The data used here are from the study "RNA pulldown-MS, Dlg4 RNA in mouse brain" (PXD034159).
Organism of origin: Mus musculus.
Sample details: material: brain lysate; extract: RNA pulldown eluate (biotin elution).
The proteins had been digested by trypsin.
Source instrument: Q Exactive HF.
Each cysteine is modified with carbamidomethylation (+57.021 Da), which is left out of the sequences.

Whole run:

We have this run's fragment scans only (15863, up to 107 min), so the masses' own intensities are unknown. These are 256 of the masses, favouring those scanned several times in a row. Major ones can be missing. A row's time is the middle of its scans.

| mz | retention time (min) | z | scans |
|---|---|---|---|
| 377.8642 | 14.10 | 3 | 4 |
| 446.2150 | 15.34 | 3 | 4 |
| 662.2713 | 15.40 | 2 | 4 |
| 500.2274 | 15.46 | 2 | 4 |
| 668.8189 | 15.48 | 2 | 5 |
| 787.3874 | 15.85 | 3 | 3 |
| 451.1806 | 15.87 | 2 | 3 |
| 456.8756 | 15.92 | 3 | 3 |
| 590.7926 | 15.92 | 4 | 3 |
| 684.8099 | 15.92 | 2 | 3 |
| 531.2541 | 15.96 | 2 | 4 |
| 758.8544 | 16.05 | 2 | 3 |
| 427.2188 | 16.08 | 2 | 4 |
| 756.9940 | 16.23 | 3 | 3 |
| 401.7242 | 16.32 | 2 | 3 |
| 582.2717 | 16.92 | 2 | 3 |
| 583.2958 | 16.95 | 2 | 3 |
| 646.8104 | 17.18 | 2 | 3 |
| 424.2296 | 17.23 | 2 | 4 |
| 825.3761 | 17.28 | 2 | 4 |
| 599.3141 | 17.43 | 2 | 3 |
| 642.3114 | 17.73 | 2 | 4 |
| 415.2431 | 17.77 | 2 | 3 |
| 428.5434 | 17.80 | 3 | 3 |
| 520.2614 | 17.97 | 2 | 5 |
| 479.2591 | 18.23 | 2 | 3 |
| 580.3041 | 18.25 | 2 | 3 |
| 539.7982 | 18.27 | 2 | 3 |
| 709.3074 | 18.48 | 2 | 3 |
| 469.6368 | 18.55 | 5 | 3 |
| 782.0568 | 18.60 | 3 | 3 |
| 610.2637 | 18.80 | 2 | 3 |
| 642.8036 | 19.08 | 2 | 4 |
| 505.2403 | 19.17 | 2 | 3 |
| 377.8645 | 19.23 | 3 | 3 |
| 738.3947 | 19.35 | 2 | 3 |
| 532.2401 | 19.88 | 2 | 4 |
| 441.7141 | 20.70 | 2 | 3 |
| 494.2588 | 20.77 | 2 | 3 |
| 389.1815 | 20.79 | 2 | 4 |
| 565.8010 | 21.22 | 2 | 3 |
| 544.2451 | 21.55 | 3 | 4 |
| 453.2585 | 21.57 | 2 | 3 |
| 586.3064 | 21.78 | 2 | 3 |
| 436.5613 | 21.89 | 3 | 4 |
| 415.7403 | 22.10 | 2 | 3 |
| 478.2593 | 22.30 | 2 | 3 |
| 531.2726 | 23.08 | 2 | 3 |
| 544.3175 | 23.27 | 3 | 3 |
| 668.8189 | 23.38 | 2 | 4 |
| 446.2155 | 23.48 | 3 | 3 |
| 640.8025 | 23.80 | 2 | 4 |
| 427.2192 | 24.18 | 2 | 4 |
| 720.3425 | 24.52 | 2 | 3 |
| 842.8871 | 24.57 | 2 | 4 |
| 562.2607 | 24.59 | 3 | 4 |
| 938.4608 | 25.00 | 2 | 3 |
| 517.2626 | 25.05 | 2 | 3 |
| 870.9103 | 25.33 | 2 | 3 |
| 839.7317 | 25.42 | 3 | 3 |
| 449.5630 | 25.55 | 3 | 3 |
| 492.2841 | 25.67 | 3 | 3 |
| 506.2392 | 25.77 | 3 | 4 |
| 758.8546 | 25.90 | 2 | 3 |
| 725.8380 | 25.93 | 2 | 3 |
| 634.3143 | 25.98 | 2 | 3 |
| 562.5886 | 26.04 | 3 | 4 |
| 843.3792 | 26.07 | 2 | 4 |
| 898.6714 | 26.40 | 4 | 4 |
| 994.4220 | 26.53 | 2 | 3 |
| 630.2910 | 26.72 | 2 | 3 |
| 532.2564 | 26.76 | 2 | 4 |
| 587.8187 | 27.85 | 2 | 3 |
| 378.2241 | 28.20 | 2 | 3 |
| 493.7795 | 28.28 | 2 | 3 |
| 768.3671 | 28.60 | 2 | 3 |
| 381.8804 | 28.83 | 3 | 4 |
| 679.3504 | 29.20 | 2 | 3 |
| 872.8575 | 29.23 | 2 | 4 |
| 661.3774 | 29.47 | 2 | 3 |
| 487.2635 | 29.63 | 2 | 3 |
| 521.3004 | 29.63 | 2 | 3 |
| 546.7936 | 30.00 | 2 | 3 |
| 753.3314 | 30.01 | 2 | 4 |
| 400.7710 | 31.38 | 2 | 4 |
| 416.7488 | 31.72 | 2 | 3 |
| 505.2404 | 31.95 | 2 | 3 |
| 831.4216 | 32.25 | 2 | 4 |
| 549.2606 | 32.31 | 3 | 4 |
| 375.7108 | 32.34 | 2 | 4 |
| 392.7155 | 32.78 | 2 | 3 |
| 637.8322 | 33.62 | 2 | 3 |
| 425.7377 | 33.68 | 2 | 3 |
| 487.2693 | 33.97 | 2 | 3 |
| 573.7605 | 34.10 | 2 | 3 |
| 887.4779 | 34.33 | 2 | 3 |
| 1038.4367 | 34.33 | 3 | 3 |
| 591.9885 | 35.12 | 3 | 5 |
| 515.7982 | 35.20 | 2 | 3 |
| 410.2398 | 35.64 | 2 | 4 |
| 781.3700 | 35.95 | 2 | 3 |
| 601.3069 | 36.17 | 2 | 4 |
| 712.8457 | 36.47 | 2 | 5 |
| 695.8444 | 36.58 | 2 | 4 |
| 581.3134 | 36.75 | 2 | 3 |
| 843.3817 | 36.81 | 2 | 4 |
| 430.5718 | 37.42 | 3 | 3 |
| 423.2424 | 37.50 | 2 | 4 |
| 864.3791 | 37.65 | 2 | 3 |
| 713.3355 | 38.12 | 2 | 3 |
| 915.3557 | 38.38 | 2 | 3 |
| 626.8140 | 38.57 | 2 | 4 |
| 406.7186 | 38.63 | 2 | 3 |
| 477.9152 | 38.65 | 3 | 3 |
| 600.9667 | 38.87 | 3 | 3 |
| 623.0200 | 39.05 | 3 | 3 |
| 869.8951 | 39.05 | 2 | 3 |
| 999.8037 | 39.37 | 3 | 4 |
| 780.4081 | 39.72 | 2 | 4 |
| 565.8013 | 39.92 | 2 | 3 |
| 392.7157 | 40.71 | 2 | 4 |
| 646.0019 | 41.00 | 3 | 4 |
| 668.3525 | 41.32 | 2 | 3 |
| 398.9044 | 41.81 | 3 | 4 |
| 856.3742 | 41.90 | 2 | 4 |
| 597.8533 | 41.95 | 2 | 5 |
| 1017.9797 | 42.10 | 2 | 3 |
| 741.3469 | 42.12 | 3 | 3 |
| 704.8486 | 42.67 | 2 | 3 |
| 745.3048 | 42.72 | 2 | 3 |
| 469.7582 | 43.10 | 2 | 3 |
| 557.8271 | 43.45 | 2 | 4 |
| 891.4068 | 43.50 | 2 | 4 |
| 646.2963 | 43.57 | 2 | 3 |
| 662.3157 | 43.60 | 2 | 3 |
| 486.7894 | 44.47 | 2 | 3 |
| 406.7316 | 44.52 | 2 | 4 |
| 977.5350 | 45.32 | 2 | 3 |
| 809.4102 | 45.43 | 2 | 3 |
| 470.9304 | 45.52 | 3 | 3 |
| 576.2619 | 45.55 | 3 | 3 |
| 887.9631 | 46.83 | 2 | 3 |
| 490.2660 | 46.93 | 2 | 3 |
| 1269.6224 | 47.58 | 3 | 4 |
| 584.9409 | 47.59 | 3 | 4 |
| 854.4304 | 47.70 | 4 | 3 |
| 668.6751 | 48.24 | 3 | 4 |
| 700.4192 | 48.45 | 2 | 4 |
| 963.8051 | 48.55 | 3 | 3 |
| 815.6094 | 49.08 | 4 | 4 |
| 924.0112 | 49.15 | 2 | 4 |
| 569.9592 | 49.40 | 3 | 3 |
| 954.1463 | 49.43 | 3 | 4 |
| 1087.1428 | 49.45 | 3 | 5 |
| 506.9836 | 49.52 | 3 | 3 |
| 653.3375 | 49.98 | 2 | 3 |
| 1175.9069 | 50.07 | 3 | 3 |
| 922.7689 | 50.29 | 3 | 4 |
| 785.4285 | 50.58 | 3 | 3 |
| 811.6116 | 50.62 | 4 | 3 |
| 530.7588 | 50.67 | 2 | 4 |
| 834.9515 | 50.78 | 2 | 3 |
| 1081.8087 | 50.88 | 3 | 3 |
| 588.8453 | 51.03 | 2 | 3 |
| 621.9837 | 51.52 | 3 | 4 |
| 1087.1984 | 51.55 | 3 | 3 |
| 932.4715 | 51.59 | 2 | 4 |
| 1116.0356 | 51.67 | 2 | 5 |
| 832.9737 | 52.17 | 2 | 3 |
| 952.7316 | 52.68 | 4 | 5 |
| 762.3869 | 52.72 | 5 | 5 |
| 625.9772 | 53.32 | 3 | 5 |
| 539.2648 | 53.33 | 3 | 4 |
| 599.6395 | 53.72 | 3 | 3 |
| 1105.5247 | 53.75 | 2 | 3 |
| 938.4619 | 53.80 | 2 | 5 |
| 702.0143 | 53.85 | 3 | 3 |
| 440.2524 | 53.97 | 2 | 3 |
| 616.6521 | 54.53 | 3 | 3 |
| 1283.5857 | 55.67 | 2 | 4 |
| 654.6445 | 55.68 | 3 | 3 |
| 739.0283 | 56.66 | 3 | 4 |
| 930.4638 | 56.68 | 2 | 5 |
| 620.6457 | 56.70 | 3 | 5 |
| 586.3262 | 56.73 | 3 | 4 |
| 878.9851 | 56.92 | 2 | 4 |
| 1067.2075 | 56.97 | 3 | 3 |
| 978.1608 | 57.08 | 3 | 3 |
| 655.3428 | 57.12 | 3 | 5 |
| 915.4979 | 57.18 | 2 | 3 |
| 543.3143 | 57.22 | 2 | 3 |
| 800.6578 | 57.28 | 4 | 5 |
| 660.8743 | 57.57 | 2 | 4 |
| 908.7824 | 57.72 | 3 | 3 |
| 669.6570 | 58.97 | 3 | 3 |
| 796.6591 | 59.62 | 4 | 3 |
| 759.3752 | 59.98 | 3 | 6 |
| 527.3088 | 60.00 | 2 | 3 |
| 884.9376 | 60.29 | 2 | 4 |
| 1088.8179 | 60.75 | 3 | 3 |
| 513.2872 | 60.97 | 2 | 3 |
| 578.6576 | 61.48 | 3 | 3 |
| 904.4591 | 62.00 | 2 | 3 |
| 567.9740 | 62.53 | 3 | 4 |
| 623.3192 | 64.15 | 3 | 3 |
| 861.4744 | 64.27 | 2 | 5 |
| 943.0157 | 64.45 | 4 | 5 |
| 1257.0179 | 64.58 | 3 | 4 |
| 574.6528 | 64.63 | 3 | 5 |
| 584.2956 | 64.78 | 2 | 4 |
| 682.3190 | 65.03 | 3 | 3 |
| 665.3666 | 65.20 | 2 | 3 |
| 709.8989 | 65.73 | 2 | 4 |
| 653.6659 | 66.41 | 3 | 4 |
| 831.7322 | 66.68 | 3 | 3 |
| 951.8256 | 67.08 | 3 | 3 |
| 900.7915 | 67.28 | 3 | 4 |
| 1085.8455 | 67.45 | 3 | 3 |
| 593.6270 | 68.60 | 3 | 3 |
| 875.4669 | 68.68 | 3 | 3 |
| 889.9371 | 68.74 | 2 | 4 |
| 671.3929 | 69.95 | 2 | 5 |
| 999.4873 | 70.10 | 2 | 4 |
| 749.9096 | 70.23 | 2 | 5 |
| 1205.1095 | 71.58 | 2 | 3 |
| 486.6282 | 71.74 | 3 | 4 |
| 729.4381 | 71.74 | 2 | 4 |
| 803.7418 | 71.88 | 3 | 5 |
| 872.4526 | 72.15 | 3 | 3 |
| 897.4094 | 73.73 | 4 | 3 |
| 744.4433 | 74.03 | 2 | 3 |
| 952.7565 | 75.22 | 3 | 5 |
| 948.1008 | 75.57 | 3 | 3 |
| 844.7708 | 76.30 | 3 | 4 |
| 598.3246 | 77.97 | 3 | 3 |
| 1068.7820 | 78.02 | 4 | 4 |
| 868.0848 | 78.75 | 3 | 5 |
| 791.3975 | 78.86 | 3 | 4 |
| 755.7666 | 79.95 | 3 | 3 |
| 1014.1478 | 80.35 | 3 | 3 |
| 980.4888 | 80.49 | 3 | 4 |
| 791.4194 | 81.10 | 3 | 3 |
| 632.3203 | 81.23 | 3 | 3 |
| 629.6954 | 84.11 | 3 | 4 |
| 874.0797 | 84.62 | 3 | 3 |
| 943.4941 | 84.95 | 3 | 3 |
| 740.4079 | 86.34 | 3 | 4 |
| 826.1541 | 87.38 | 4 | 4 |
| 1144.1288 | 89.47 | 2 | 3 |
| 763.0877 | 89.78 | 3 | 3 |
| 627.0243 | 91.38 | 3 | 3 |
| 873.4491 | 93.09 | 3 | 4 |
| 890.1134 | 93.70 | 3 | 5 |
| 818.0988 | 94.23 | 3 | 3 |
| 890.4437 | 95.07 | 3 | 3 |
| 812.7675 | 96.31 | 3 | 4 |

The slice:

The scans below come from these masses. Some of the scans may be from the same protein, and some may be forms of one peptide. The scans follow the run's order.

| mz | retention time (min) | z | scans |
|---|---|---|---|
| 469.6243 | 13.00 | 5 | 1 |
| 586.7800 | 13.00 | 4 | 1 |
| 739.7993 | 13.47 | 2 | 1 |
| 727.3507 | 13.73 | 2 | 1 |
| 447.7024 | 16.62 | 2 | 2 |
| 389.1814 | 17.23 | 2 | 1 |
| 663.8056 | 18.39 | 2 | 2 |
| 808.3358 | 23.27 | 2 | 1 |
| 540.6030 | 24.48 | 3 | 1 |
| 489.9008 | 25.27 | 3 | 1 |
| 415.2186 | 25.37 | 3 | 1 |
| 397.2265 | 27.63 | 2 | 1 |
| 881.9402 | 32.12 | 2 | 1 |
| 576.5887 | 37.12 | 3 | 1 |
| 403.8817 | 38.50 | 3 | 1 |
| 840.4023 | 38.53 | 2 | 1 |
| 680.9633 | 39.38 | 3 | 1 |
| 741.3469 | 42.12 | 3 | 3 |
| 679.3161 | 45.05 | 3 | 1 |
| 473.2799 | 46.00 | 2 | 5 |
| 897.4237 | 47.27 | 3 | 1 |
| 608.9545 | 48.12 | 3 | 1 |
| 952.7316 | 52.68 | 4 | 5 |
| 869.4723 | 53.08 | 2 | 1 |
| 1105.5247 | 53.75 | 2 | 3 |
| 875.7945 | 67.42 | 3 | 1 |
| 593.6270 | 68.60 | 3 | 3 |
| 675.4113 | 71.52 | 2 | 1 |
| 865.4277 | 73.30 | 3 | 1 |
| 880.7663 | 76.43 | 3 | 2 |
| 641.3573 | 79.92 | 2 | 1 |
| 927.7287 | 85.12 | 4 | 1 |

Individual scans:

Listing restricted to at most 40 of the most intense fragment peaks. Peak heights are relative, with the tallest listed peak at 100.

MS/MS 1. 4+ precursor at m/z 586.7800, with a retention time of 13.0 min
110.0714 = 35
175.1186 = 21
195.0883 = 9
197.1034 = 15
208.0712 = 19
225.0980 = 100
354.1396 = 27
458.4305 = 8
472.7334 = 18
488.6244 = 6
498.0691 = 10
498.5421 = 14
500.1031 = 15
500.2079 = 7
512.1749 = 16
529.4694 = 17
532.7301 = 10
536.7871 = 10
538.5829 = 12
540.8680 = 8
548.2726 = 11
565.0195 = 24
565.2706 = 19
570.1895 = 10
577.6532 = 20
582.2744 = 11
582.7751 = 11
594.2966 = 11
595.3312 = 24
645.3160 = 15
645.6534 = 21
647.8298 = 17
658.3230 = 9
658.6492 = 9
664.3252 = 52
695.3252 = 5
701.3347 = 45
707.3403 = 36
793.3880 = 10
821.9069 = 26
Call: SHEGPGHGGPHGHRPHDVPSHR - probable
Protein: Serine/threonine-protein phosphatase 1 regulatory subunit 10 (Ppp1r10, Q80W00)
What each peak is:
110.0714,imm H
175.1186,y1
195.0883,internal GH
197.1034,a2
225.0980,b2
354.1396,b3
472.7334,y8++
548.2726,y15+++
565.0195,y21++++
565.2706,y21++++ isotope
582.2744,prec-H2O++++
595.3312,y5
645.3160,y18+++
645.6534,y18+++ isotope
647.8298,y11++
664.3252,y19+++
707.3403,y20+++
793.3880,y14++
821.9069,y15++

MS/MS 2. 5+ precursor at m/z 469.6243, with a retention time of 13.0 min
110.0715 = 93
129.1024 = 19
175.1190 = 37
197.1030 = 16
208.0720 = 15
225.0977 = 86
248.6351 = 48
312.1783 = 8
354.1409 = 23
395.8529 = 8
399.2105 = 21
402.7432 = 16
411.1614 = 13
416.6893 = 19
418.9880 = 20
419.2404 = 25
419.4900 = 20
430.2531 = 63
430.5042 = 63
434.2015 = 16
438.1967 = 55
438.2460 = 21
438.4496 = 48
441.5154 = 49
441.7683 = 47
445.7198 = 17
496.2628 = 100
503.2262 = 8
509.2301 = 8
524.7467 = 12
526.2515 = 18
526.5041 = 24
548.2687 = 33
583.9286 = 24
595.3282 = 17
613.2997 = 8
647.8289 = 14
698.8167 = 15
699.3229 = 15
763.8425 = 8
The same neutral mass as scan 1, in a different charge state and at about the same time. Recurring here: scan 1's b2, b3, y1, y5, y11++ and y15+++.
Call: SHEGPGHGGPHGHRPHDVPSHR - probable
Protein: Serine/threonine-protein phosphatase 1 regulatory subunit 10 (Ppp1r10, Q80W00)
What each peak is:
110.0715,imm H
175.1190,y1
197.1030,a2
225.0977,b2
248.6351,y4++
312.1783,y2
354.1409,b3
399.2105,y3
411.1614,b4
496.2628,y4
548.2687,y15+++
583.9286,b17+++
595.3282,y5
647.8289,y11++

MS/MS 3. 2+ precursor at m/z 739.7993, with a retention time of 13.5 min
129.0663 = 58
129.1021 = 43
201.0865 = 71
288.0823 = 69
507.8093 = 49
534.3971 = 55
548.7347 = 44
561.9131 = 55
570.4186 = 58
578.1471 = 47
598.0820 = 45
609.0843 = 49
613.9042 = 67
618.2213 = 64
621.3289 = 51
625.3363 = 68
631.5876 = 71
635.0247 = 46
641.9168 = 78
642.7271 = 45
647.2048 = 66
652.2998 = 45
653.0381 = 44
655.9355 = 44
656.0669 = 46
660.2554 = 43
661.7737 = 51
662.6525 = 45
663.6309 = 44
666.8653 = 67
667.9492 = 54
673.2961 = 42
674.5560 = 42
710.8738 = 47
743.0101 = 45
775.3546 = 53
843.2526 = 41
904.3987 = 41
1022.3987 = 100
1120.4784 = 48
Call: GDDASEEGQN[+0.9840]GSSPK - favoured or GDDASEEGQ[+0.9840]NGSSPK - outside chance
Same sequence; the site is what is uncertain.
Protein: Alpha-adducin (Add1, Q9QYC0)
What each peak is (top candidate):
129.1021,y1-H2O
288.0823,b3
775.3546,y8
904.3987,y9
1120.4784,y11

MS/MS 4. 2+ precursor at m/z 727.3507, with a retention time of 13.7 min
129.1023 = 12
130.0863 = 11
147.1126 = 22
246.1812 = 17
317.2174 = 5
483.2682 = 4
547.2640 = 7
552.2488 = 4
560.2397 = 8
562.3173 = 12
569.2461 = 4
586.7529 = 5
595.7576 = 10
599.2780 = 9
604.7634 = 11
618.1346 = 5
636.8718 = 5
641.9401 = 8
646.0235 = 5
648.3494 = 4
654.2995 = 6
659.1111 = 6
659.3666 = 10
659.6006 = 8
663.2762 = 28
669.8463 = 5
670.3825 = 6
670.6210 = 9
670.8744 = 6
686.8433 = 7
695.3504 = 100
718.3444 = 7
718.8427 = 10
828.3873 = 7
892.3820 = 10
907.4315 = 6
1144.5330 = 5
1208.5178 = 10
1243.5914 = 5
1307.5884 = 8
Call: RKM[+15.9949]DETDASSAVK - probable
Protein: TAR DNA-binding protein 43 (Tardbp, Q921F2)
What each peak is:
129.1023,y1-H2O
130.0863,y1-NH3
147.1126,y1
246.1812,y2
317.2174,y3
483.2682,b4-CH4SO
547.2640,b4
560.2397,b10-H2O++
562.3173,y6
569.2461,b10++
595.7576,b11-H2O++
604.7634,b11++
654.2995,b12++
695.3504,prec-CH4SO++
718.3444,prec-H2O++
718.8427,prec-NH3++
828.3873,b7-CH4SO
892.3820,b7
907.4315,y9
1208.5178,b11
1243.5914,b12-CH4SO
1307.5884,b12

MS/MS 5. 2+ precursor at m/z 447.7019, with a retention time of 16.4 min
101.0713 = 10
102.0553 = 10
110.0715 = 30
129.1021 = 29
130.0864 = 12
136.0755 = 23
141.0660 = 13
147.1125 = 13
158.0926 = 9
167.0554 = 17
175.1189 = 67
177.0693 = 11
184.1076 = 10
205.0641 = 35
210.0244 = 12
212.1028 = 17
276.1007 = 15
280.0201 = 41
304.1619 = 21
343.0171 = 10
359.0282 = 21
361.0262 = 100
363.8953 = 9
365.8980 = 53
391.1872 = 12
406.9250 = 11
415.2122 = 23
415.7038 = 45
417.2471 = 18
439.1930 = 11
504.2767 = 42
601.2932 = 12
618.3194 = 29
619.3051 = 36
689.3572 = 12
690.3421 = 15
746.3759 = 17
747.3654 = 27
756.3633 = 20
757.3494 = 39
Call: M[+15.9949]GAN[+0.9840]SLER - secure
Protein: Heterogeneous nuclear ribonucleoprotein M (Hnrnpm, Q9D0E1)
What each peak is:
102.0553,imm E
141.0660,b2-CH4SO
158.0926,y1-NH3
175.1189,y1
177.0693,a2
205.0641,b2
212.1028,b3-CH4SO
276.1007,b3
304.1619,y2
415.7038,prec-CH4SO++
417.2471,y3
439.1930,prec-NH3++
504.2767,y4
601.2932,y5-H2O
619.3051,y5
690.3421,y6
747.3654,y7

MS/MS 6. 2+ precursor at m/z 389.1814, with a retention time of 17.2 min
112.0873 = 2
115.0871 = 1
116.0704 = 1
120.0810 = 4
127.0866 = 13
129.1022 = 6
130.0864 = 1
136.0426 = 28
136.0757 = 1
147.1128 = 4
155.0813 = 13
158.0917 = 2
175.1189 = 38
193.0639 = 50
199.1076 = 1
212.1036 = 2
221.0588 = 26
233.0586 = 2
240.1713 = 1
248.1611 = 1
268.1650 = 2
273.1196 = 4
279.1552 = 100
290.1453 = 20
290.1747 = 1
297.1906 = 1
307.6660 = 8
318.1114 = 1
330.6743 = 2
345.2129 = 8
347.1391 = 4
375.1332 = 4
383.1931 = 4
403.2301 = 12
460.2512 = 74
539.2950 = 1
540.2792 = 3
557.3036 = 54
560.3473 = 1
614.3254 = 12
Call: M[+31.9898]GPGIDR - probable
Protein: Heterogeneous nuclear ribonucleoprotein M (Hnrnpm, Q9D0E1)
What each peak is:
112.0873,imm R-NH3
127.0866,internal GP-CO
136.0426,a1
155.0813,internal GP
158.0917,y1-NH3
175.1189,y1
193.0639,a2
212.1036,internal GPG
221.0588,b2
268.1650,internal PGI
273.1196,y2-NH3
279.1552,y5++
290.1453,y2
307.6660,y6++
318.1114,b3
347.1391,a4
375.1332,b4
383.1931,internal PGID
403.2301,y3
460.2512,y4
539.2950,y5-H2O
540.2792,y5-NH3
557.3036,y5
614.3254,y6

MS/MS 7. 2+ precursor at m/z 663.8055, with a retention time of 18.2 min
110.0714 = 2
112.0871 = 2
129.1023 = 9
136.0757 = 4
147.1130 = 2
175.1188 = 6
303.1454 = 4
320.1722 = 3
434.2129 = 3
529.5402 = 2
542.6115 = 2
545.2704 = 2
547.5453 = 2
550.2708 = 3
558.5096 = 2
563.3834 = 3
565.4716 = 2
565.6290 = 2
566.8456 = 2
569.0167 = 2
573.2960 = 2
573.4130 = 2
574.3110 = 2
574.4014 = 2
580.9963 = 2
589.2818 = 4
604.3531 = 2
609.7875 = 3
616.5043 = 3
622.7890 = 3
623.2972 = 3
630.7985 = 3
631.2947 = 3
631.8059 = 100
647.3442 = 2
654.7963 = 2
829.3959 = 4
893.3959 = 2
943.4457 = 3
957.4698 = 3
Call: YRNPVSQCM[+15.9949]R - probable
Protein: TAR DNA-binding protein 43 (Tardbp, Q921F2)
What each peak is:
112.0871,imm R-NH3
136.0757,imm Y
175.1188,y1
303.1454,b2-NH3
320.1722,b2
434.2129,b3
631.8059,prec-CH4SO++
654.7963,prec-H2O++
829.3959,y7-CH4SO
893.3959,y7
943.4457,y8-CH4SO

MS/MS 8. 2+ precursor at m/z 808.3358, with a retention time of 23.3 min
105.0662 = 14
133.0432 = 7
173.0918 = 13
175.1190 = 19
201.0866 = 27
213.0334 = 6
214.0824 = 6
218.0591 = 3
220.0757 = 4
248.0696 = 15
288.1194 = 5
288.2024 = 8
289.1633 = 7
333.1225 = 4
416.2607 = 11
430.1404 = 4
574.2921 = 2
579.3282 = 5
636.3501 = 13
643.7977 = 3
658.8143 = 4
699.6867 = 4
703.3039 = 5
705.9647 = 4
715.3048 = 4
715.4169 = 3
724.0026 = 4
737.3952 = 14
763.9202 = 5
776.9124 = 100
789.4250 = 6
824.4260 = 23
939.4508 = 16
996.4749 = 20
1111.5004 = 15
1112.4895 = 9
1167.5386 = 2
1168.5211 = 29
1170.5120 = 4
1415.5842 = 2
Call: not identified

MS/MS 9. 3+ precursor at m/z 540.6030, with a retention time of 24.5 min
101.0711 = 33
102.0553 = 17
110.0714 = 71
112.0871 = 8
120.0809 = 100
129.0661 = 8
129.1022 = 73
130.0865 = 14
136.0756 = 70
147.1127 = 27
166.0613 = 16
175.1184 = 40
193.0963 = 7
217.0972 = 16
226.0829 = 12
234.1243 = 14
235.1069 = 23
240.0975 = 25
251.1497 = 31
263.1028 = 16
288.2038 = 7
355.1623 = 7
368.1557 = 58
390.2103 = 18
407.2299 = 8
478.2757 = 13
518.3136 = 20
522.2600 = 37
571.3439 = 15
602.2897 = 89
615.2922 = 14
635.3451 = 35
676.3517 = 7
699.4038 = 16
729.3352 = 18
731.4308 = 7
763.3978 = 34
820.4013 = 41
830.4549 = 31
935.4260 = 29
Call: KVEEENQGAIDM[+15.9949]IK - secure
Protein: Cytospin-B (Specc1, Q5SXY1)
What each peak is:
101.0711,imm Q
102.0553,imm E
129.1022,y1-H2O
130.0865,y1-NH3
147.1127,y1
390.2103,y3-NH3
407.2299,y3
522.2600,y4
571.3439,y5-CH4SO
615.2922,b5
635.3451,y5
699.4038,y7-CH4SO
729.3352,b6
763.3978,y7

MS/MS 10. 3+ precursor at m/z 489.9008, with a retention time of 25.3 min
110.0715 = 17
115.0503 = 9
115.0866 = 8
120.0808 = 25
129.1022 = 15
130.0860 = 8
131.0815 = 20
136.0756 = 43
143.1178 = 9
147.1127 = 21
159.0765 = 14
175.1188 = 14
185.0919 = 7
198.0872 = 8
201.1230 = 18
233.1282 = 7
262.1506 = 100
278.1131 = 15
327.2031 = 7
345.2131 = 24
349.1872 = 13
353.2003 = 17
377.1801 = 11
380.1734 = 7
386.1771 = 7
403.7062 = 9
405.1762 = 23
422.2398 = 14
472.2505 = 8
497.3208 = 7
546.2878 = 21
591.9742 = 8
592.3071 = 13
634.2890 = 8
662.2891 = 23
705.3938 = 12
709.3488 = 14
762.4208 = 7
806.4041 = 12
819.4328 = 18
Call: GGN[+0.9840]RFEPYSNPTK - probable
Protein: Heterogeneous nuclear ribonucleoprotein M (Hnrnpm, Q9D0E1)
What each peak is:
115.0503,b2
120.0808,imm F
129.1022,y1-H2O
130.0860,y1-NH3
136.0756,imm Y
147.1127,y1
327.2031,y3-H2O
345.2131,y3
380.1734,b7++
386.1771,b4
403.7062,y7++
546.2878,y5
662.2891,b6
709.3488,y6
806.4041,y7

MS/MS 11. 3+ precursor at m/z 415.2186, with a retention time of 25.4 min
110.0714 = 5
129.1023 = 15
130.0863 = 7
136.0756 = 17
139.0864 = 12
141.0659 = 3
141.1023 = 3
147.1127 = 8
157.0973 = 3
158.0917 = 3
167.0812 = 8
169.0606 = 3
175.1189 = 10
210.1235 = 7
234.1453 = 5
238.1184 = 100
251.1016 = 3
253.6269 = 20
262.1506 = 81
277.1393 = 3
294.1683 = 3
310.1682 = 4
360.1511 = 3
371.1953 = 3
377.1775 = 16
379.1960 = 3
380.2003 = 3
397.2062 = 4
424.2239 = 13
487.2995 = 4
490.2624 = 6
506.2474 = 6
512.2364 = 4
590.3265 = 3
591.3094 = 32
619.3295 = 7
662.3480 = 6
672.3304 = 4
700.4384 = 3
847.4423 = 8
Call: HRPDLIDYSK - secure
Protein: Alpha-actinin-2 (Actn2, Q9JI91)
What each peak is:
110.0714,imm H
129.1023,y1-H2O
130.0863,y1-NH3
136.0756,imm Y
147.1127,y1
234.1453,y2
253.6269,b4++
277.1393,b2-NH3
294.1683,b2
310.1682,b5++
379.1960,y3-H2O
397.2062,y3
424.2239,b7++
506.2474,b4
512.2364,y4
619.3295,b5
847.4423,b7

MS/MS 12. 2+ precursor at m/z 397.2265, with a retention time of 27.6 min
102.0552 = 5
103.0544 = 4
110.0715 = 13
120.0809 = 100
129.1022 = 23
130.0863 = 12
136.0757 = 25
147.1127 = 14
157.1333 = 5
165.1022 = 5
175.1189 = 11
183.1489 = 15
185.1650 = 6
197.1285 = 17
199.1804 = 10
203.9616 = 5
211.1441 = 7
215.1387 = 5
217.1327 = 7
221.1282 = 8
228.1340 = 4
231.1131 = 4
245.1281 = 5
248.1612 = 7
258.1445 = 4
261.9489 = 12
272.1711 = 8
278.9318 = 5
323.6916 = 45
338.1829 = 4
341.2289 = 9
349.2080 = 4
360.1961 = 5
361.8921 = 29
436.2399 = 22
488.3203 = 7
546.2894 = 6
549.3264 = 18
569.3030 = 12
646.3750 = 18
Call: FPISTTK - secure
Protein: Protein phosphatase 1 regulatory subunit 12A (Ppp1r12a, Q9DBR7)
What each peak is:
120.0809,imm F
129.1022,y1-H2O
130.0863,y1-NH3
147.1127,y1
183.1489,internal PI-CO
211.1441,internal PI
217.1327,a2
245.1281,b2
248.1612,y2
323.6916,y6++
349.2080,y3
436.2399,y4
546.2894,b5
549.3264,y5
646.3750,y6

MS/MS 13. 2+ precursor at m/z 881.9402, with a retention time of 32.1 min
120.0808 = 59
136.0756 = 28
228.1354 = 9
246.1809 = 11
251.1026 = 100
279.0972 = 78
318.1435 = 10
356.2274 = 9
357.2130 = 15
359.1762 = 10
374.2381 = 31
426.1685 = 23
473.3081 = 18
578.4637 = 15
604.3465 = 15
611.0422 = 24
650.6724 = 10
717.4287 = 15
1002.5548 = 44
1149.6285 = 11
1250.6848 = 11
Call: DYFSTFGEVLMVQVK - secure
Protein: TAR DNA-binding protein 43 (Tardbp, Q921F2)
What each peak is:
120.0808,imm F
136.0756,imm Y
228.1354,internal VQ
246.1809,y2
251.1026,a2
279.0972,b2
356.2274,y3-H2O
357.2130,y3-NH3
359.1762,internal MVQ
374.2381,y3
426.1685,b3
473.3081,y4
604.3465,y5
717.4287,y6
1002.5548,y9
1149.6285,y10
1250.6848,y11

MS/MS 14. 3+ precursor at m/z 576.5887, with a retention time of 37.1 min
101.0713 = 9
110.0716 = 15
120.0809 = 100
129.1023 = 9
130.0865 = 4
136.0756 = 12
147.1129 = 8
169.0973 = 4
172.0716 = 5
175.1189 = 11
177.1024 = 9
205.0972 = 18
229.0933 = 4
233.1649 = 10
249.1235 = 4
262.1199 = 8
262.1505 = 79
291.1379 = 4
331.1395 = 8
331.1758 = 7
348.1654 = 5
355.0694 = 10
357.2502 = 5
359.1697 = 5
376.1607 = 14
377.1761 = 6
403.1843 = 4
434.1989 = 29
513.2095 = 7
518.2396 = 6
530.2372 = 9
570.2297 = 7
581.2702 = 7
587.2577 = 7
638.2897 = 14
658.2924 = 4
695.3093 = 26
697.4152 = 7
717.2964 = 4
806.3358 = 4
Call: FGGNPGGFGNQGGFGN[+0.9840]SR - secure
Protein: TAR DNA-binding protein 43 (Tardbp, Q921F2)
What each peak is:
101.0713,imm Q
120.0809,imm F
172.0716,internal GN
175.1189,y1
177.1024,a2
205.0972,b2
229.0933,internal GGN
262.1199,b3
262.1505,y2
291.1379,y5++
348.1654,a4
359.1697,y3-H2O
376.1607,b4
377.1761,y3
403.1843,y8-H2O++
434.1989,y4
513.2095,b6-NH3
530.2372,b6
570.2297,b7-NH3
581.2702,y5
587.2577,b7
638.2897,y6
695.3093,y7
717.2964,b8-NH3
806.3358,y8-NH3

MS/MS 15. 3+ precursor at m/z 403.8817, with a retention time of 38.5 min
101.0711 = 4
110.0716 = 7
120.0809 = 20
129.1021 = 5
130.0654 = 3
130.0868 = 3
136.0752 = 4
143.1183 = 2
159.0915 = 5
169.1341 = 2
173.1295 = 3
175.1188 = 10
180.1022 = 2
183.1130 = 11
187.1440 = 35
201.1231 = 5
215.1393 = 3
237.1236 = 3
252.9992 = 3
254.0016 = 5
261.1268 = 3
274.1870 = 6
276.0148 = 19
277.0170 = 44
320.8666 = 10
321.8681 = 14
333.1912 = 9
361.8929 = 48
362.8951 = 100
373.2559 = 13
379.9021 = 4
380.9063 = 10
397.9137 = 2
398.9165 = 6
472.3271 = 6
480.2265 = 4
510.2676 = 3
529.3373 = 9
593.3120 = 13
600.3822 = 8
Call: EVFSM[+15.9949]AGVVVR - secure
Protein: Heterogeneous nuclear ribonucleoprotein M (Hnrnpm, Q9D0E1)
What each peak is:
120.0809,imm F
175.1188,y1
201.1231,a2
274.1870,y2
373.2559,y3
472.3271,y4
600.3822,y6

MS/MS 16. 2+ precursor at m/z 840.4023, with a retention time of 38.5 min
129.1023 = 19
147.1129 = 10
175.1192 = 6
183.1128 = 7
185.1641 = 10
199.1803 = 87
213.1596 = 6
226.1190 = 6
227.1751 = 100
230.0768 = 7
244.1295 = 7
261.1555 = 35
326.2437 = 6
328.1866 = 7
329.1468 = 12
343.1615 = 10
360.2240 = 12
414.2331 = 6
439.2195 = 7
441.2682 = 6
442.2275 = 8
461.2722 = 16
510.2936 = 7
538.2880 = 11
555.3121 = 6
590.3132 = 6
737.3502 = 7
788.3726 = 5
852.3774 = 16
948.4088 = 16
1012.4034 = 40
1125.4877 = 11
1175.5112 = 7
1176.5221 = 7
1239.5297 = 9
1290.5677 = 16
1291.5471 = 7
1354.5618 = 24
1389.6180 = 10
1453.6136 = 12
Call: ILVDNLCDM[+15.9949]ETVNK - secure
Protein: Protein phosphatase 1 regulatory subunit 12A (Ppp1r12a, Q9DBR7)
What each peak is:
129.1023,y1-H2O
147.1129,y1
185.1641,internal LV-CO
199.1803,a2
213.1596,internal LV
227.1751,b2
230.0768,internal DN
244.1295,y2-NH3
261.1555,y2
326.2437,b3
328.1866,internal LVD
329.1468,internal VDN
343.1615,internal DNL
360.2240,y3
441.2682,b4
442.2275,internal LVDN
461.2722,y4
538.2880,b5-NH3
555.3121,b5
590.3132,y5
737.3502,y6
788.3726,y7-CH4SO
852.3774,y7
948.4088,y8-CH4SO
1012.4034,y8
1125.4877,y9
1239.5297,y10
1290.5677,y11-CH4SO
1354.5618,y11
1453.6136,y12

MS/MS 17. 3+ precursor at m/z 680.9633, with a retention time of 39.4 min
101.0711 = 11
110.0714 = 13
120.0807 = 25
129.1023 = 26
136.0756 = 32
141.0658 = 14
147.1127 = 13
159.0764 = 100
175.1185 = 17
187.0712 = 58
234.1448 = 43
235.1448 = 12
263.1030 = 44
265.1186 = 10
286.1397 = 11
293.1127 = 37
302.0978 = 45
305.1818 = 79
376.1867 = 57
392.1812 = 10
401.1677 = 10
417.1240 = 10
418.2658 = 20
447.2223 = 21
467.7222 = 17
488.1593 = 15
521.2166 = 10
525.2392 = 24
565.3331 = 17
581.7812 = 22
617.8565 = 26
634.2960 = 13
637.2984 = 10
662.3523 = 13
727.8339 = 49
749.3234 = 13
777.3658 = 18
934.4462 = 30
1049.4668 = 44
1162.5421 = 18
Call: DADDAVYELN[+0.9840]GKDLCGER - secure
Protein: Serine/arginine-rich splicing factor 4 (Srsf4, Q8VE97)
What each peak is:
136.0756,imm Y
159.0764,a2
175.1185,y1
187.0712,b2
265.1186,internal YE-CO
286.1397,internal DAV
293.1127,internal YE
302.0978,b3
392.1812,internal VYE
401.1677,internal DDAV
417.1240,b4
467.7222,y8++
488.1593,b5
521.2166,y4
525.2392,y9++
581.7812,y10++
634.2960,y5
637.2984,y11-H2O++
727.8339,y12++
749.3234,y6
777.3658,y13++
934.4462,y8
1049.4668,y9
1162.5421,y10

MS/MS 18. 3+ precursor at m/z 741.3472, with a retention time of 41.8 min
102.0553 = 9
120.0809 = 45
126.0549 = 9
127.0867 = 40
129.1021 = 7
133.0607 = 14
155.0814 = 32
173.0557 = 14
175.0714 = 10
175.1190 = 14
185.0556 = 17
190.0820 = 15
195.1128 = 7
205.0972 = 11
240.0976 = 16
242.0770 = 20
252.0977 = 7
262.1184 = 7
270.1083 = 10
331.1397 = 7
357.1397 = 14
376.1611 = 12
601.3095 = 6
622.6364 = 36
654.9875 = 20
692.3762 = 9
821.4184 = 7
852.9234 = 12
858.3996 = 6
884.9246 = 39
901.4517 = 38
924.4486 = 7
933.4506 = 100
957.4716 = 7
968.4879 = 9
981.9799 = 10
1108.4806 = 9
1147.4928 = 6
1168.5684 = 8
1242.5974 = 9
Call: DSGPPPSTVSEAEFEEIM[+15.9949]KR - probable
Protein: Cleavage and polyadenylation specificity factor subunit 7 (Cpsf7, Q8BTV2)
What each peak is:
102.0553,imm E
120.0809,imm F
127.0867,internal GP-CO
155.0814,internal GP
175.0714,a2
175.1190,y1
185.0556,b2-H2O
195.1128,internal PP
242.0770,b3-H2O
357.1397,b4
654.9875,y17+++
692.3762,y5
821.4184,y6
852.9234,y15-CH4SO++
884.9246,y15++
901.4517,y16-CH4SO++
924.4486,y16-H2O++
933.4506,y16++
968.4879,y7
981.9799,y17++
1168.5684,y9

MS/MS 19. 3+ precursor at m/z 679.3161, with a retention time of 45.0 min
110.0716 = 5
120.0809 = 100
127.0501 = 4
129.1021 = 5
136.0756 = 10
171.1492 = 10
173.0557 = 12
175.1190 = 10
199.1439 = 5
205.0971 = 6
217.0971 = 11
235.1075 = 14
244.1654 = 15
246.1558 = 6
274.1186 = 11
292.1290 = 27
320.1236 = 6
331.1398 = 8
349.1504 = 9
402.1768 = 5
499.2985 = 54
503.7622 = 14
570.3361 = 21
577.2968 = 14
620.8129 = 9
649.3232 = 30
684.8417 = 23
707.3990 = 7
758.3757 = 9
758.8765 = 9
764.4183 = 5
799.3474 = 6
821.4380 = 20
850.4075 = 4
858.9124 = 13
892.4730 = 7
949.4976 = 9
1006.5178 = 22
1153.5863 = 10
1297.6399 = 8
Call: GN[+0.9840]FGGSFAGSFGGAGGHAPGVAR - probable
Protein: Heterogeneous nuclear ribonucleoprotein M (Hnrnpm, Q9D0E1)
What each peak is:
110.0716,imm H
120.0809,imm F
173.0557,b2
175.1190,y1
205.0971,internal FG
217.0971,internal SF-H2O
235.1075,internal SF
246.1558,y2
292.1290,a3
320.1236,b3
349.1504,internal FGGS
499.2985,y5
503.7622,y12++
570.3361,y6
577.2968,y13++
620.8129,y14++
649.3232,y15++
684.8417,y16++
707.3990,y7
758.3757,y17++
758.8765,y17++ isotope
764.4183,y8
821.4380,y9
850.4075,y20-NH3++
858.9124,y20++
892.4730,y10
949.4976,y11
1006.5178,y12
1153.5863,y13
1297.6399,y15

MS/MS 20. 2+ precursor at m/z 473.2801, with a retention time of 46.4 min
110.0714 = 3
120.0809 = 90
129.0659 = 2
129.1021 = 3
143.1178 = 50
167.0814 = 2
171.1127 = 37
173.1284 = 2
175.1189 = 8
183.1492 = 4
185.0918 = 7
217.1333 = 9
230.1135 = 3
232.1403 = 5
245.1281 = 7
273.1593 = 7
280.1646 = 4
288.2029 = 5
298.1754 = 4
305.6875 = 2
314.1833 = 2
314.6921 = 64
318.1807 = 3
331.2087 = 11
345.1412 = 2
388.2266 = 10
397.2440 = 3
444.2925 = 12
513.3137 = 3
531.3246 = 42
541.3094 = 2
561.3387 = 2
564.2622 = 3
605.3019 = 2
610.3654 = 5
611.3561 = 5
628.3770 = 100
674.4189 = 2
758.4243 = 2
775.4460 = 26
Call: no reliable match

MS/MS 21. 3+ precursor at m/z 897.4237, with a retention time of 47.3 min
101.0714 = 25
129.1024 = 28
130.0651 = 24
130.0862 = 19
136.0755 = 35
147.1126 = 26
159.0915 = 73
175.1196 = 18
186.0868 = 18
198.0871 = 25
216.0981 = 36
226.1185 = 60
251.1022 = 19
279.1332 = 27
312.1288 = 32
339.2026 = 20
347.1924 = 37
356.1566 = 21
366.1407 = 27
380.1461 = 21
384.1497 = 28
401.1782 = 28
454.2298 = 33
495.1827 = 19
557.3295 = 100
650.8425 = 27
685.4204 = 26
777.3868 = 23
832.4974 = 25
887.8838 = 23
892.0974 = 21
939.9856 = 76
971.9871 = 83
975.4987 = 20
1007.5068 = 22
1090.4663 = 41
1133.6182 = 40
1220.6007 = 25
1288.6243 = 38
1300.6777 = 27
Call: no reliable match

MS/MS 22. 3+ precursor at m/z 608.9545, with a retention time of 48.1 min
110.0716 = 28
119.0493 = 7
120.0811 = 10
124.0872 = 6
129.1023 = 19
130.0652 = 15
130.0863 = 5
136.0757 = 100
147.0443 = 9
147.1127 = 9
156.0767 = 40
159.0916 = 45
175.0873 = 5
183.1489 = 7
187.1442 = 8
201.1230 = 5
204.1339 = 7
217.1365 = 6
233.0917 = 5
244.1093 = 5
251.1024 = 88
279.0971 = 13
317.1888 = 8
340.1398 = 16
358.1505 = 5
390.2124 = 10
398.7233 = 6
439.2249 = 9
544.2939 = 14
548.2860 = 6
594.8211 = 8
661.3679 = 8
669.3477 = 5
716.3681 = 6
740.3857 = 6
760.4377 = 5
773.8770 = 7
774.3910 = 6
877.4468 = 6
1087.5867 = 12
Call: DYDGWTPLHAAAHWGK - secure
Protein: Protein phosphatase 1 regulatory subunit 12A (Ppp1r12a, Q9DBR7)
What each peak is:
110.0716,imm H
129.1023,y1-H2O
130.0863,y1-NH3
136.0757,imm Y
147.1127,y1
159.0916,imm W
204.1339,y2
244.1093,internal GW
251.1024,a2
279.0971,b2
390.2124,y3
439.2249,y8++
544.2939,y10++
594.8211,y11++
669.3477,y6
716.3681,y13++
740.3857,y7
773.8770,y14++
877.4468,y8
1087.5867,y10

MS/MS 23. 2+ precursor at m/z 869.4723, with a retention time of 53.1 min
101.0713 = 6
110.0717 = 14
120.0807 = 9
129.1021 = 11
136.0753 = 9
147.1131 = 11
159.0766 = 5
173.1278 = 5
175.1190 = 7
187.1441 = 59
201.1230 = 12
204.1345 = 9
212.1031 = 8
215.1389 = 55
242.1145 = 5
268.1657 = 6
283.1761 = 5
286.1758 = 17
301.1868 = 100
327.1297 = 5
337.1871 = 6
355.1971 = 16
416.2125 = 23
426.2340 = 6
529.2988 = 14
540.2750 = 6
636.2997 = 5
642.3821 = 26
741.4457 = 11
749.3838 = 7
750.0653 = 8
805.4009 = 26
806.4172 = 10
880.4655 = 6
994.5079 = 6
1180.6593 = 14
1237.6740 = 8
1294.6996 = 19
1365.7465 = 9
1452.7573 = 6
Call: TLASAGGPDNLVLLDPGK - secure
Protein: Alpha-adducin (Add1, Q9QYC0)
What each peak is:
129.1021,y1-H2O
147.1131,y1
159.0766,internal AS
187.1441,a2
204.1345,y2
212.1031,internal GGP
215.1389,b2
268.1657,b3-H2O
283.1761,y3-H2O
286.1758,b3
301.1868,y3
327.1297,internal PDN
355.1971,b4-H2O
416.2125,y4
426.2340,b5-H2O
529.2988,y5
540.2750,b7-H2O
642.3821,y6
741.4457,y7
1180.6593,y11
1237.6740,y12
1294.6996,y13
1365.7465,y14
1452.7573,y15

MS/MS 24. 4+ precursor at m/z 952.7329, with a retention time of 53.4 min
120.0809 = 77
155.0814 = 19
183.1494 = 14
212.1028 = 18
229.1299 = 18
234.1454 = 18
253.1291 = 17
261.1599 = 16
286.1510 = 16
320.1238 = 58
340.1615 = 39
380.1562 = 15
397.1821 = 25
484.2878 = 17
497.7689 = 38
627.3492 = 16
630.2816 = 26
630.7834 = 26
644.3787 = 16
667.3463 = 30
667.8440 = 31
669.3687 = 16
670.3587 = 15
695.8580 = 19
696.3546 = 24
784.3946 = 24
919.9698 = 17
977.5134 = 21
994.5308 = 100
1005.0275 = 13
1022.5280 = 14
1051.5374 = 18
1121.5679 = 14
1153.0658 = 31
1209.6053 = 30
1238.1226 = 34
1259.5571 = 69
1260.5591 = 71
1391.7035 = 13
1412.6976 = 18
Call: GDFFPPERPQQLPHGLGGIGM[+15.9949]GLGPGGQPIDANHLSK - probable
Protein: Heterogeneous nuclear ribonucleoprotein M (Hnrnpm, Q9D0E1)
What each peak is:
120.0809,imm F
155.0814,internal GP
212.1028,internal GPG
234.1454,y2
286.1510,internal ER
320.1238,b3
340.1615,internal PGGQ
484.2878,y4
497.7689,y9++
667.3463,y13++
667.8440,y13++ isotope
669.3687,y6
695.8580,y14++
696.3546,y14++ isotope
784.3946,y7
977.5134,y9-NH3
994.5308,y9
1022.5280,b19++
1153.0658,b22++
1209.6053,b23++
1238.1226,b24++
1412.6976,b12

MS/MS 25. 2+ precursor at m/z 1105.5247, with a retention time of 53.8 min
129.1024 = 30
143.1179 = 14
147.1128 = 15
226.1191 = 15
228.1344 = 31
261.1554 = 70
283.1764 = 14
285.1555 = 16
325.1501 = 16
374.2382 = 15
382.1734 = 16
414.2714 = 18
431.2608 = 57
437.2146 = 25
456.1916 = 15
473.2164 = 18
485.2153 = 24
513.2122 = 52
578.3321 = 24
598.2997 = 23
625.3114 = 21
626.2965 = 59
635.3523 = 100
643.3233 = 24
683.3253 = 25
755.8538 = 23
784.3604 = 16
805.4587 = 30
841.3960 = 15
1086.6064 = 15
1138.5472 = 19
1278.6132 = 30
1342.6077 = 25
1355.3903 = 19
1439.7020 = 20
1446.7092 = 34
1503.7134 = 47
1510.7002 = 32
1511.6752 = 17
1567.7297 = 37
Call: GIGMGNLGPAGM[+15.9949]GM[+15.9949]EGIGFGINK - secure
Protein: Heterogeneous nuclear ribonucleoprotein M (Hnrnpm, Q9D0E1)
What each peak is:
129.1024,y1-H2O
143.1179,a2
147.1128,y1
226.1191,internal GPA
228.1344,b3
261.1554,y2
285.1555,internal GNL
374.2382,y3
431.2608,y4
513.2122,b6-NH3
578.3321,y5
625.3114,b7-H2O
626.2965,b7-NH3
635.3523,y6
643.3233,b7
683.3253,b8-NH3
755.8538,y15++
784.3604,y16++
805.4587,y8
1138.5472,y11
1278.6132,y13-CH4SO
1342.6077,y13
1446.7092,y15-CH4SO
1510.7002,y15
1567.7297,y16

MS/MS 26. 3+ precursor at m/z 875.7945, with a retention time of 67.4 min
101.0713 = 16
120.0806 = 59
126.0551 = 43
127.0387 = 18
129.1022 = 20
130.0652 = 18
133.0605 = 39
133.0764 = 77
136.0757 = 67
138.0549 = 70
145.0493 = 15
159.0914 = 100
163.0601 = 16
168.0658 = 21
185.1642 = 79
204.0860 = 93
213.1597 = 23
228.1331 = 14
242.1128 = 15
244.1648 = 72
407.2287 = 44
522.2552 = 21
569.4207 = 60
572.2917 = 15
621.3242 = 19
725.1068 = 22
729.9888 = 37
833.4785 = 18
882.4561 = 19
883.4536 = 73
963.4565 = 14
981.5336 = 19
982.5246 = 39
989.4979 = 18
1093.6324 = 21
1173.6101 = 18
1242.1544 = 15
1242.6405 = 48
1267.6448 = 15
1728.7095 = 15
Call: LVEGILHAPDAGWGNLVYVVN[+0.9840]YPK - probable
Protein: TAR DNA-binding protein 43 (Tardbp, Q921F2)
What each peak is:
129.1022,y1-H2O
136.0757,imm Y
159.0914,imm W
185.1642,a2
213.1597,b2
228.1331,internal NL
244.1648,y2
407.2287,y3
522.2552,y4
621.3242,y5
883.4536,y7
982.5246,y8

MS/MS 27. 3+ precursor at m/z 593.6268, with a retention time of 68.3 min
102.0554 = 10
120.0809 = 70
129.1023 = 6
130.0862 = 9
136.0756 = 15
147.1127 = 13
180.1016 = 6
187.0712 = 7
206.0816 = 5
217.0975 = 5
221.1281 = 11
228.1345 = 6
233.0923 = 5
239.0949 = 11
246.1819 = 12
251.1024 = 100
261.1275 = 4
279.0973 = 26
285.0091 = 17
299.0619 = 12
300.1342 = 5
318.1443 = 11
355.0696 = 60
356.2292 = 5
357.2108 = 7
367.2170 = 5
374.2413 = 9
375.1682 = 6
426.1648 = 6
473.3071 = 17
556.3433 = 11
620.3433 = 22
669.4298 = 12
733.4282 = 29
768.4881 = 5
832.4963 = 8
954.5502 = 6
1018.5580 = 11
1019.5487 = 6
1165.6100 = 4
Relative to scan 13, this peptide measures about 15.99 Da heavier. The peaks in common include that scan's b2, b3, y2, y3 and y4. Shifted by that mass: that scan's y5 to 620.3433, y6 to 733.4282, y9 to 1018.5580.
Call: DYFSTFGEVLM[+15.9949]VQVK - secure
Protein: TAR DNA-binding protein 43 (Tardbp, Q921F2)
What each peak is:
102.0554,imm E
120.0809,imm F
129.1023,y1-H2O
130.0862,y1-NH3
136.0756,imm Y
147.1127,y1
187.0712,internal GE
228.1345,internal VQ
246.1819,y2
251.1024,a2
261.1275,internal LM[+15.9949]
279.0973,b2
356.2292,y3-H2O
357.2108,y3-NH3
367.2170,y6++
374.2413,y3
375.1682,internal M[+15.9949]VQ
426.1648,b3
473.3071,y4
556.3433,y5-CH4SO
620.3433,y5
669.4298,y6-CH4SO
733.4282,y6
832.4963,y7
1018.5580,y9

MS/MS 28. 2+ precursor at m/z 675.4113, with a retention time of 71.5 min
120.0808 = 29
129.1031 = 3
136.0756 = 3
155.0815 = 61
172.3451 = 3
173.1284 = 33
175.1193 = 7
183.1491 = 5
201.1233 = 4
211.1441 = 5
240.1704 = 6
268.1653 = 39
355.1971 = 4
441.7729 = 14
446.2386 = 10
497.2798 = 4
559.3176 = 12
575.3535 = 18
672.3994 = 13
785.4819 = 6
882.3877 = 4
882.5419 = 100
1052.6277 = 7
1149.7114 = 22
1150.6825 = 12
Call: SIPGLPLLLAAER - secure
Protein: Tripartite motif-containing protein 46 (Trim46, Q7TNM2)
What each peak is:
155.0815,internal PG
173.1284,a2
175.1193,y1
183.1491,internal IP-CO
201.1233,b2
211.1441,internal IP
268.1653,internal IPG
355.1971,b4
441.7729,y8++
446.2386,y4
559.3176,y5
575.3535,y11++
672.3994,y6
785.4819,y7
882.5419,y8
1052.6277,y10
1149.7114,y11

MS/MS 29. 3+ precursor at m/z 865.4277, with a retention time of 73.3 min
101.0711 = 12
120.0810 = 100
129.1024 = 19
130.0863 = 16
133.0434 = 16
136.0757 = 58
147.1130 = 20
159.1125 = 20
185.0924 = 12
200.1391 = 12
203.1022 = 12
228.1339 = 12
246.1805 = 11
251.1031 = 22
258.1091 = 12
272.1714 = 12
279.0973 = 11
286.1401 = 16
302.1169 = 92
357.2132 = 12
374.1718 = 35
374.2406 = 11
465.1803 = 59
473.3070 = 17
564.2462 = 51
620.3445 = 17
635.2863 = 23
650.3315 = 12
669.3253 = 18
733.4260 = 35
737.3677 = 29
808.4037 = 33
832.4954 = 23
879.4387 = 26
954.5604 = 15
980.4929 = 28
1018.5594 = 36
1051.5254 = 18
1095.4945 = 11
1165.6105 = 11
Relative to scan 27, this peptide measures about 815.40 Da heavier. The peaks in common include scan 27's y1, y2, y3, y4, y5, y6, y7 and y9.
Call: TTEQDLKDYFSTFGEVLM[+15.9949]VQVK - probable
Protein: TAR DNA-binding protein 43 (Tardbp, Q921F2)
What each peak is:
101.0711,imm Q
120.0810,imm F
129.1024,y1-H2O
130.0863,y1-NH3
136.0757,imm Y
147.1130,y1
185.0924,b2-H2O
203.1022,b2
246.1805,y2
286.1401,internal GEV
357.2132,y3-NH3
374.2406,y3
473.3070,y4
620.3445,y5
733.4260,y6
832.4954,y7
954.5604,y9-CH4SO
1018.5594,y9

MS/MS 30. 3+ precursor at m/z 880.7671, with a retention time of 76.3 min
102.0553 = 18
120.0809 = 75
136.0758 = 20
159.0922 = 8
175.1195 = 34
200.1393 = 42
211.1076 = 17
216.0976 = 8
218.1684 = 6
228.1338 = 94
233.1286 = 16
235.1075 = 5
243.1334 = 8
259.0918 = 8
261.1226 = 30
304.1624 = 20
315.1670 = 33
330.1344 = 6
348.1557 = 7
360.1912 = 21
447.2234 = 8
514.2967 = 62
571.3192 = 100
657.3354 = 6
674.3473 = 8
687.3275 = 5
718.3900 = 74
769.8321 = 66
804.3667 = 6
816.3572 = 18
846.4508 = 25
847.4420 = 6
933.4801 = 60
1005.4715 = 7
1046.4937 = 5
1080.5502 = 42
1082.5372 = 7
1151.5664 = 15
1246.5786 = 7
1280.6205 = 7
Call: none found

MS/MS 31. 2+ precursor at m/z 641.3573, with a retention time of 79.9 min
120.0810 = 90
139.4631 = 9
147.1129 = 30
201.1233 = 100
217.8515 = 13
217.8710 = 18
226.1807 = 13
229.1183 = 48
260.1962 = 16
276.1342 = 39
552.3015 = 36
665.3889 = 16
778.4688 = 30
Call: DLFQLIYELK - secure
Protein: Disabled homolog 1 (Dab1, P97318)
What each peak is:
120.0810,imm F
147.1129,y1
201.1233,a2
229.1183,b2
260.1962,y2
276.1342,internal FQ
552.3015,y4
665.3889,y5
778.4688,y6

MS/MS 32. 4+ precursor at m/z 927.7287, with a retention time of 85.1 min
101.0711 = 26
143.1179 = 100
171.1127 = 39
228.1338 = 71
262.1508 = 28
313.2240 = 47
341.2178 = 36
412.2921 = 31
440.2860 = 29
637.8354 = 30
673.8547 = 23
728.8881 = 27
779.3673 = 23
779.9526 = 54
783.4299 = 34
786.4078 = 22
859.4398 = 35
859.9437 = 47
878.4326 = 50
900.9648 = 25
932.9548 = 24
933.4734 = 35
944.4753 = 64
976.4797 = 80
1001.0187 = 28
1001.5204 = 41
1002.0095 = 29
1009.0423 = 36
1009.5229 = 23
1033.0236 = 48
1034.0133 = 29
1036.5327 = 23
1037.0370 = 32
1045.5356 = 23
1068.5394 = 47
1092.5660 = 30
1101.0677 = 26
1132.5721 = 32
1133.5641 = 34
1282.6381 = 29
Call: GIGIVTFEQSIEAVQAISM[+15.9949]FNGQLLFDRPM[+15.9949]HVK - probable
Protein: Heterogeneous nuclear ribonucleoprotein M (Hnrnpm, Q9D0E1)
What each peak is:
101.0711,imm Q
143.1179,a2
171.1127,b2
228.1338,b3
313.2240,a4
341.2178,b4
412.2921,a5
440.2860,b5
728.8881,y12++
783.4299,y6
859.4398,y14++
859.9437,y14++ isotope
900.9648,y15-CH4SO++
932.9548,y15++
944.4753,y16-CH4SO++
976.4797,y16++
1001.0187,y17-CH4SO++
1001.5204,y17-CH4SO++ isotope
1033.0236,y17++
1068.5394,y18++
1132.5721,y19++

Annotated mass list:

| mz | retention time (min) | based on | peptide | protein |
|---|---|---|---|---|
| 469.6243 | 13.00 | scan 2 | SHEGPGHGGPHGHRPHDVPSHR | Ppp1r10 |
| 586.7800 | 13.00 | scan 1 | SHEGPGHGGPHGHRPHDVPSHR | Ppp1r10 |
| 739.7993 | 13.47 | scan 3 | GDDASEEGQN[+0.9840]GSSPK (site uncertain) | Add1 |
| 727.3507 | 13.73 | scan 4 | RKM[+15.9949]DETDASSAVK | Tardbp |
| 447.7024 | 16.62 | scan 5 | M[+15.9949]GAN[+0.9840]SLER | Hnrnpm |
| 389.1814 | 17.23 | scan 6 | M[+31.9898]GPGIDR | Hnrnpm |
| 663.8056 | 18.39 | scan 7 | YRNPVSQCM[+15.9949]R | Tardbp |
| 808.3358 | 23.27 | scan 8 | unknown | - |
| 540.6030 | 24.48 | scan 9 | KVEEENQGAIDM[+15.9949]IK | Specc1 |
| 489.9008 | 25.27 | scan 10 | GGN[+0.9840]RFEPYSNPTK | Hnrnpm |
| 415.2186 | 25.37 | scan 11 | HRPDLIDYSK | Actn2 |
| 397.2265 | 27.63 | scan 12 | FPISTTK | Ppp1r12a |
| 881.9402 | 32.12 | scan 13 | DYFSTFGEVLMVQVK | Tardbp |
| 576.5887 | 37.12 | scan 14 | FGGNPGGFGNQGGFGN[+0.9840]SR | Tardbp |
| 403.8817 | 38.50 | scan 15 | EVFSM[+15.9949]AGVVVR | Hnrnpm |
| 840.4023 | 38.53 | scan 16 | ILVDNLCDM[+15.9949]ETVNK | Ppp1r12a |
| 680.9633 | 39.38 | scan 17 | DADDAVYELN[+0.9840]GKDLCGER | Srsf4 |
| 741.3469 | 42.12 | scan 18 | DSGPPPSTVSEAEFEEIM[+15.9949]KR | Cpsf7 |
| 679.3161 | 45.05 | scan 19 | GN[+0.9840]FGGSFAGSFGGAGGHAPGVAR | Hnrnpm |
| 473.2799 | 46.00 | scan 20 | unknown | - |
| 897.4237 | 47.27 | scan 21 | unknown | - |
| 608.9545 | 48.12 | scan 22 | DYDGWTPLHAAAHWGK | Ppp1r12a |
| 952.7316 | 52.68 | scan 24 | GDFFPPERPQQLPHGLGGIGM[+15.9949]GLGPGGQPIDANHLSK | Hnrnpm |
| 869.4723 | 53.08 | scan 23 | TLASAGGPDNLVLLDPGK | Add1 |
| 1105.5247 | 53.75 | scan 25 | GIGMGNLGPAGM[+15.9949]GM[+15.9949]EGIGFGINK | Hnrnpm |
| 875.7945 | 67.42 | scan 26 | LVEGILHAPDAGWGNLVYVVN[+0.9840]YPK | Tardbp |
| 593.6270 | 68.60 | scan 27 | DYFSTFGEVLM[+15.9949]VQVK | Tardbp |
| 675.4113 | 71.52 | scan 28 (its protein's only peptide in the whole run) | SIPGLPLLLAAER | Trim46 (rests on one peptide) |
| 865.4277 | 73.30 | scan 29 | TTEQDLKDYFSTFGEVLM[+15.9949]VQVK | Tardbp |
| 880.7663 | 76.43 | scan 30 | unknown | - |
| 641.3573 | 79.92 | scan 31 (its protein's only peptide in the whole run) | DLFQLIYELK | Dab1 (rests on one peptide) |
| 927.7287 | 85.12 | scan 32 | GIGIVTFEQSIEAVQAISM[+15.9949]FNGQLLFDRPM[+15.9949]HVK | Hnrnpm |

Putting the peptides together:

- Scans 3 and 23: 2 peptides of Alpha-adducin (Add1, Q9QYC0). These scans cover residues 331-348 and 453-467 of its 735 residues.
- Scans 4, 7, 13, 14, 26, 27 and 29: 6 peptides of TAR DNA-binding protein 43 (Tardbp, Q921F2). These scans cover residues 43-52, 56-79, 83-95, 115-136 and 276-293 of its 414 residues.
- Scans 5, 6, 10, 15, 19, 24, 25 and 32: 8 peptides of Heterogeneous nuclear ribonucleoprotein M (Hnrnpm, Q9D0E1). These scans cover residues 56-68, 221-231, 244-276, 285-344, 403-409, 570-577 and 627-649 of its 729 residues.
- Scans 12, 16 and 22: 3 peptides of Protein phosphatase 1 regulatory subunit 12A (Ppp1r12a, Q9DBR7). These scans cover residues 229-244, 250-263 and 414-420 of its 1029 residues.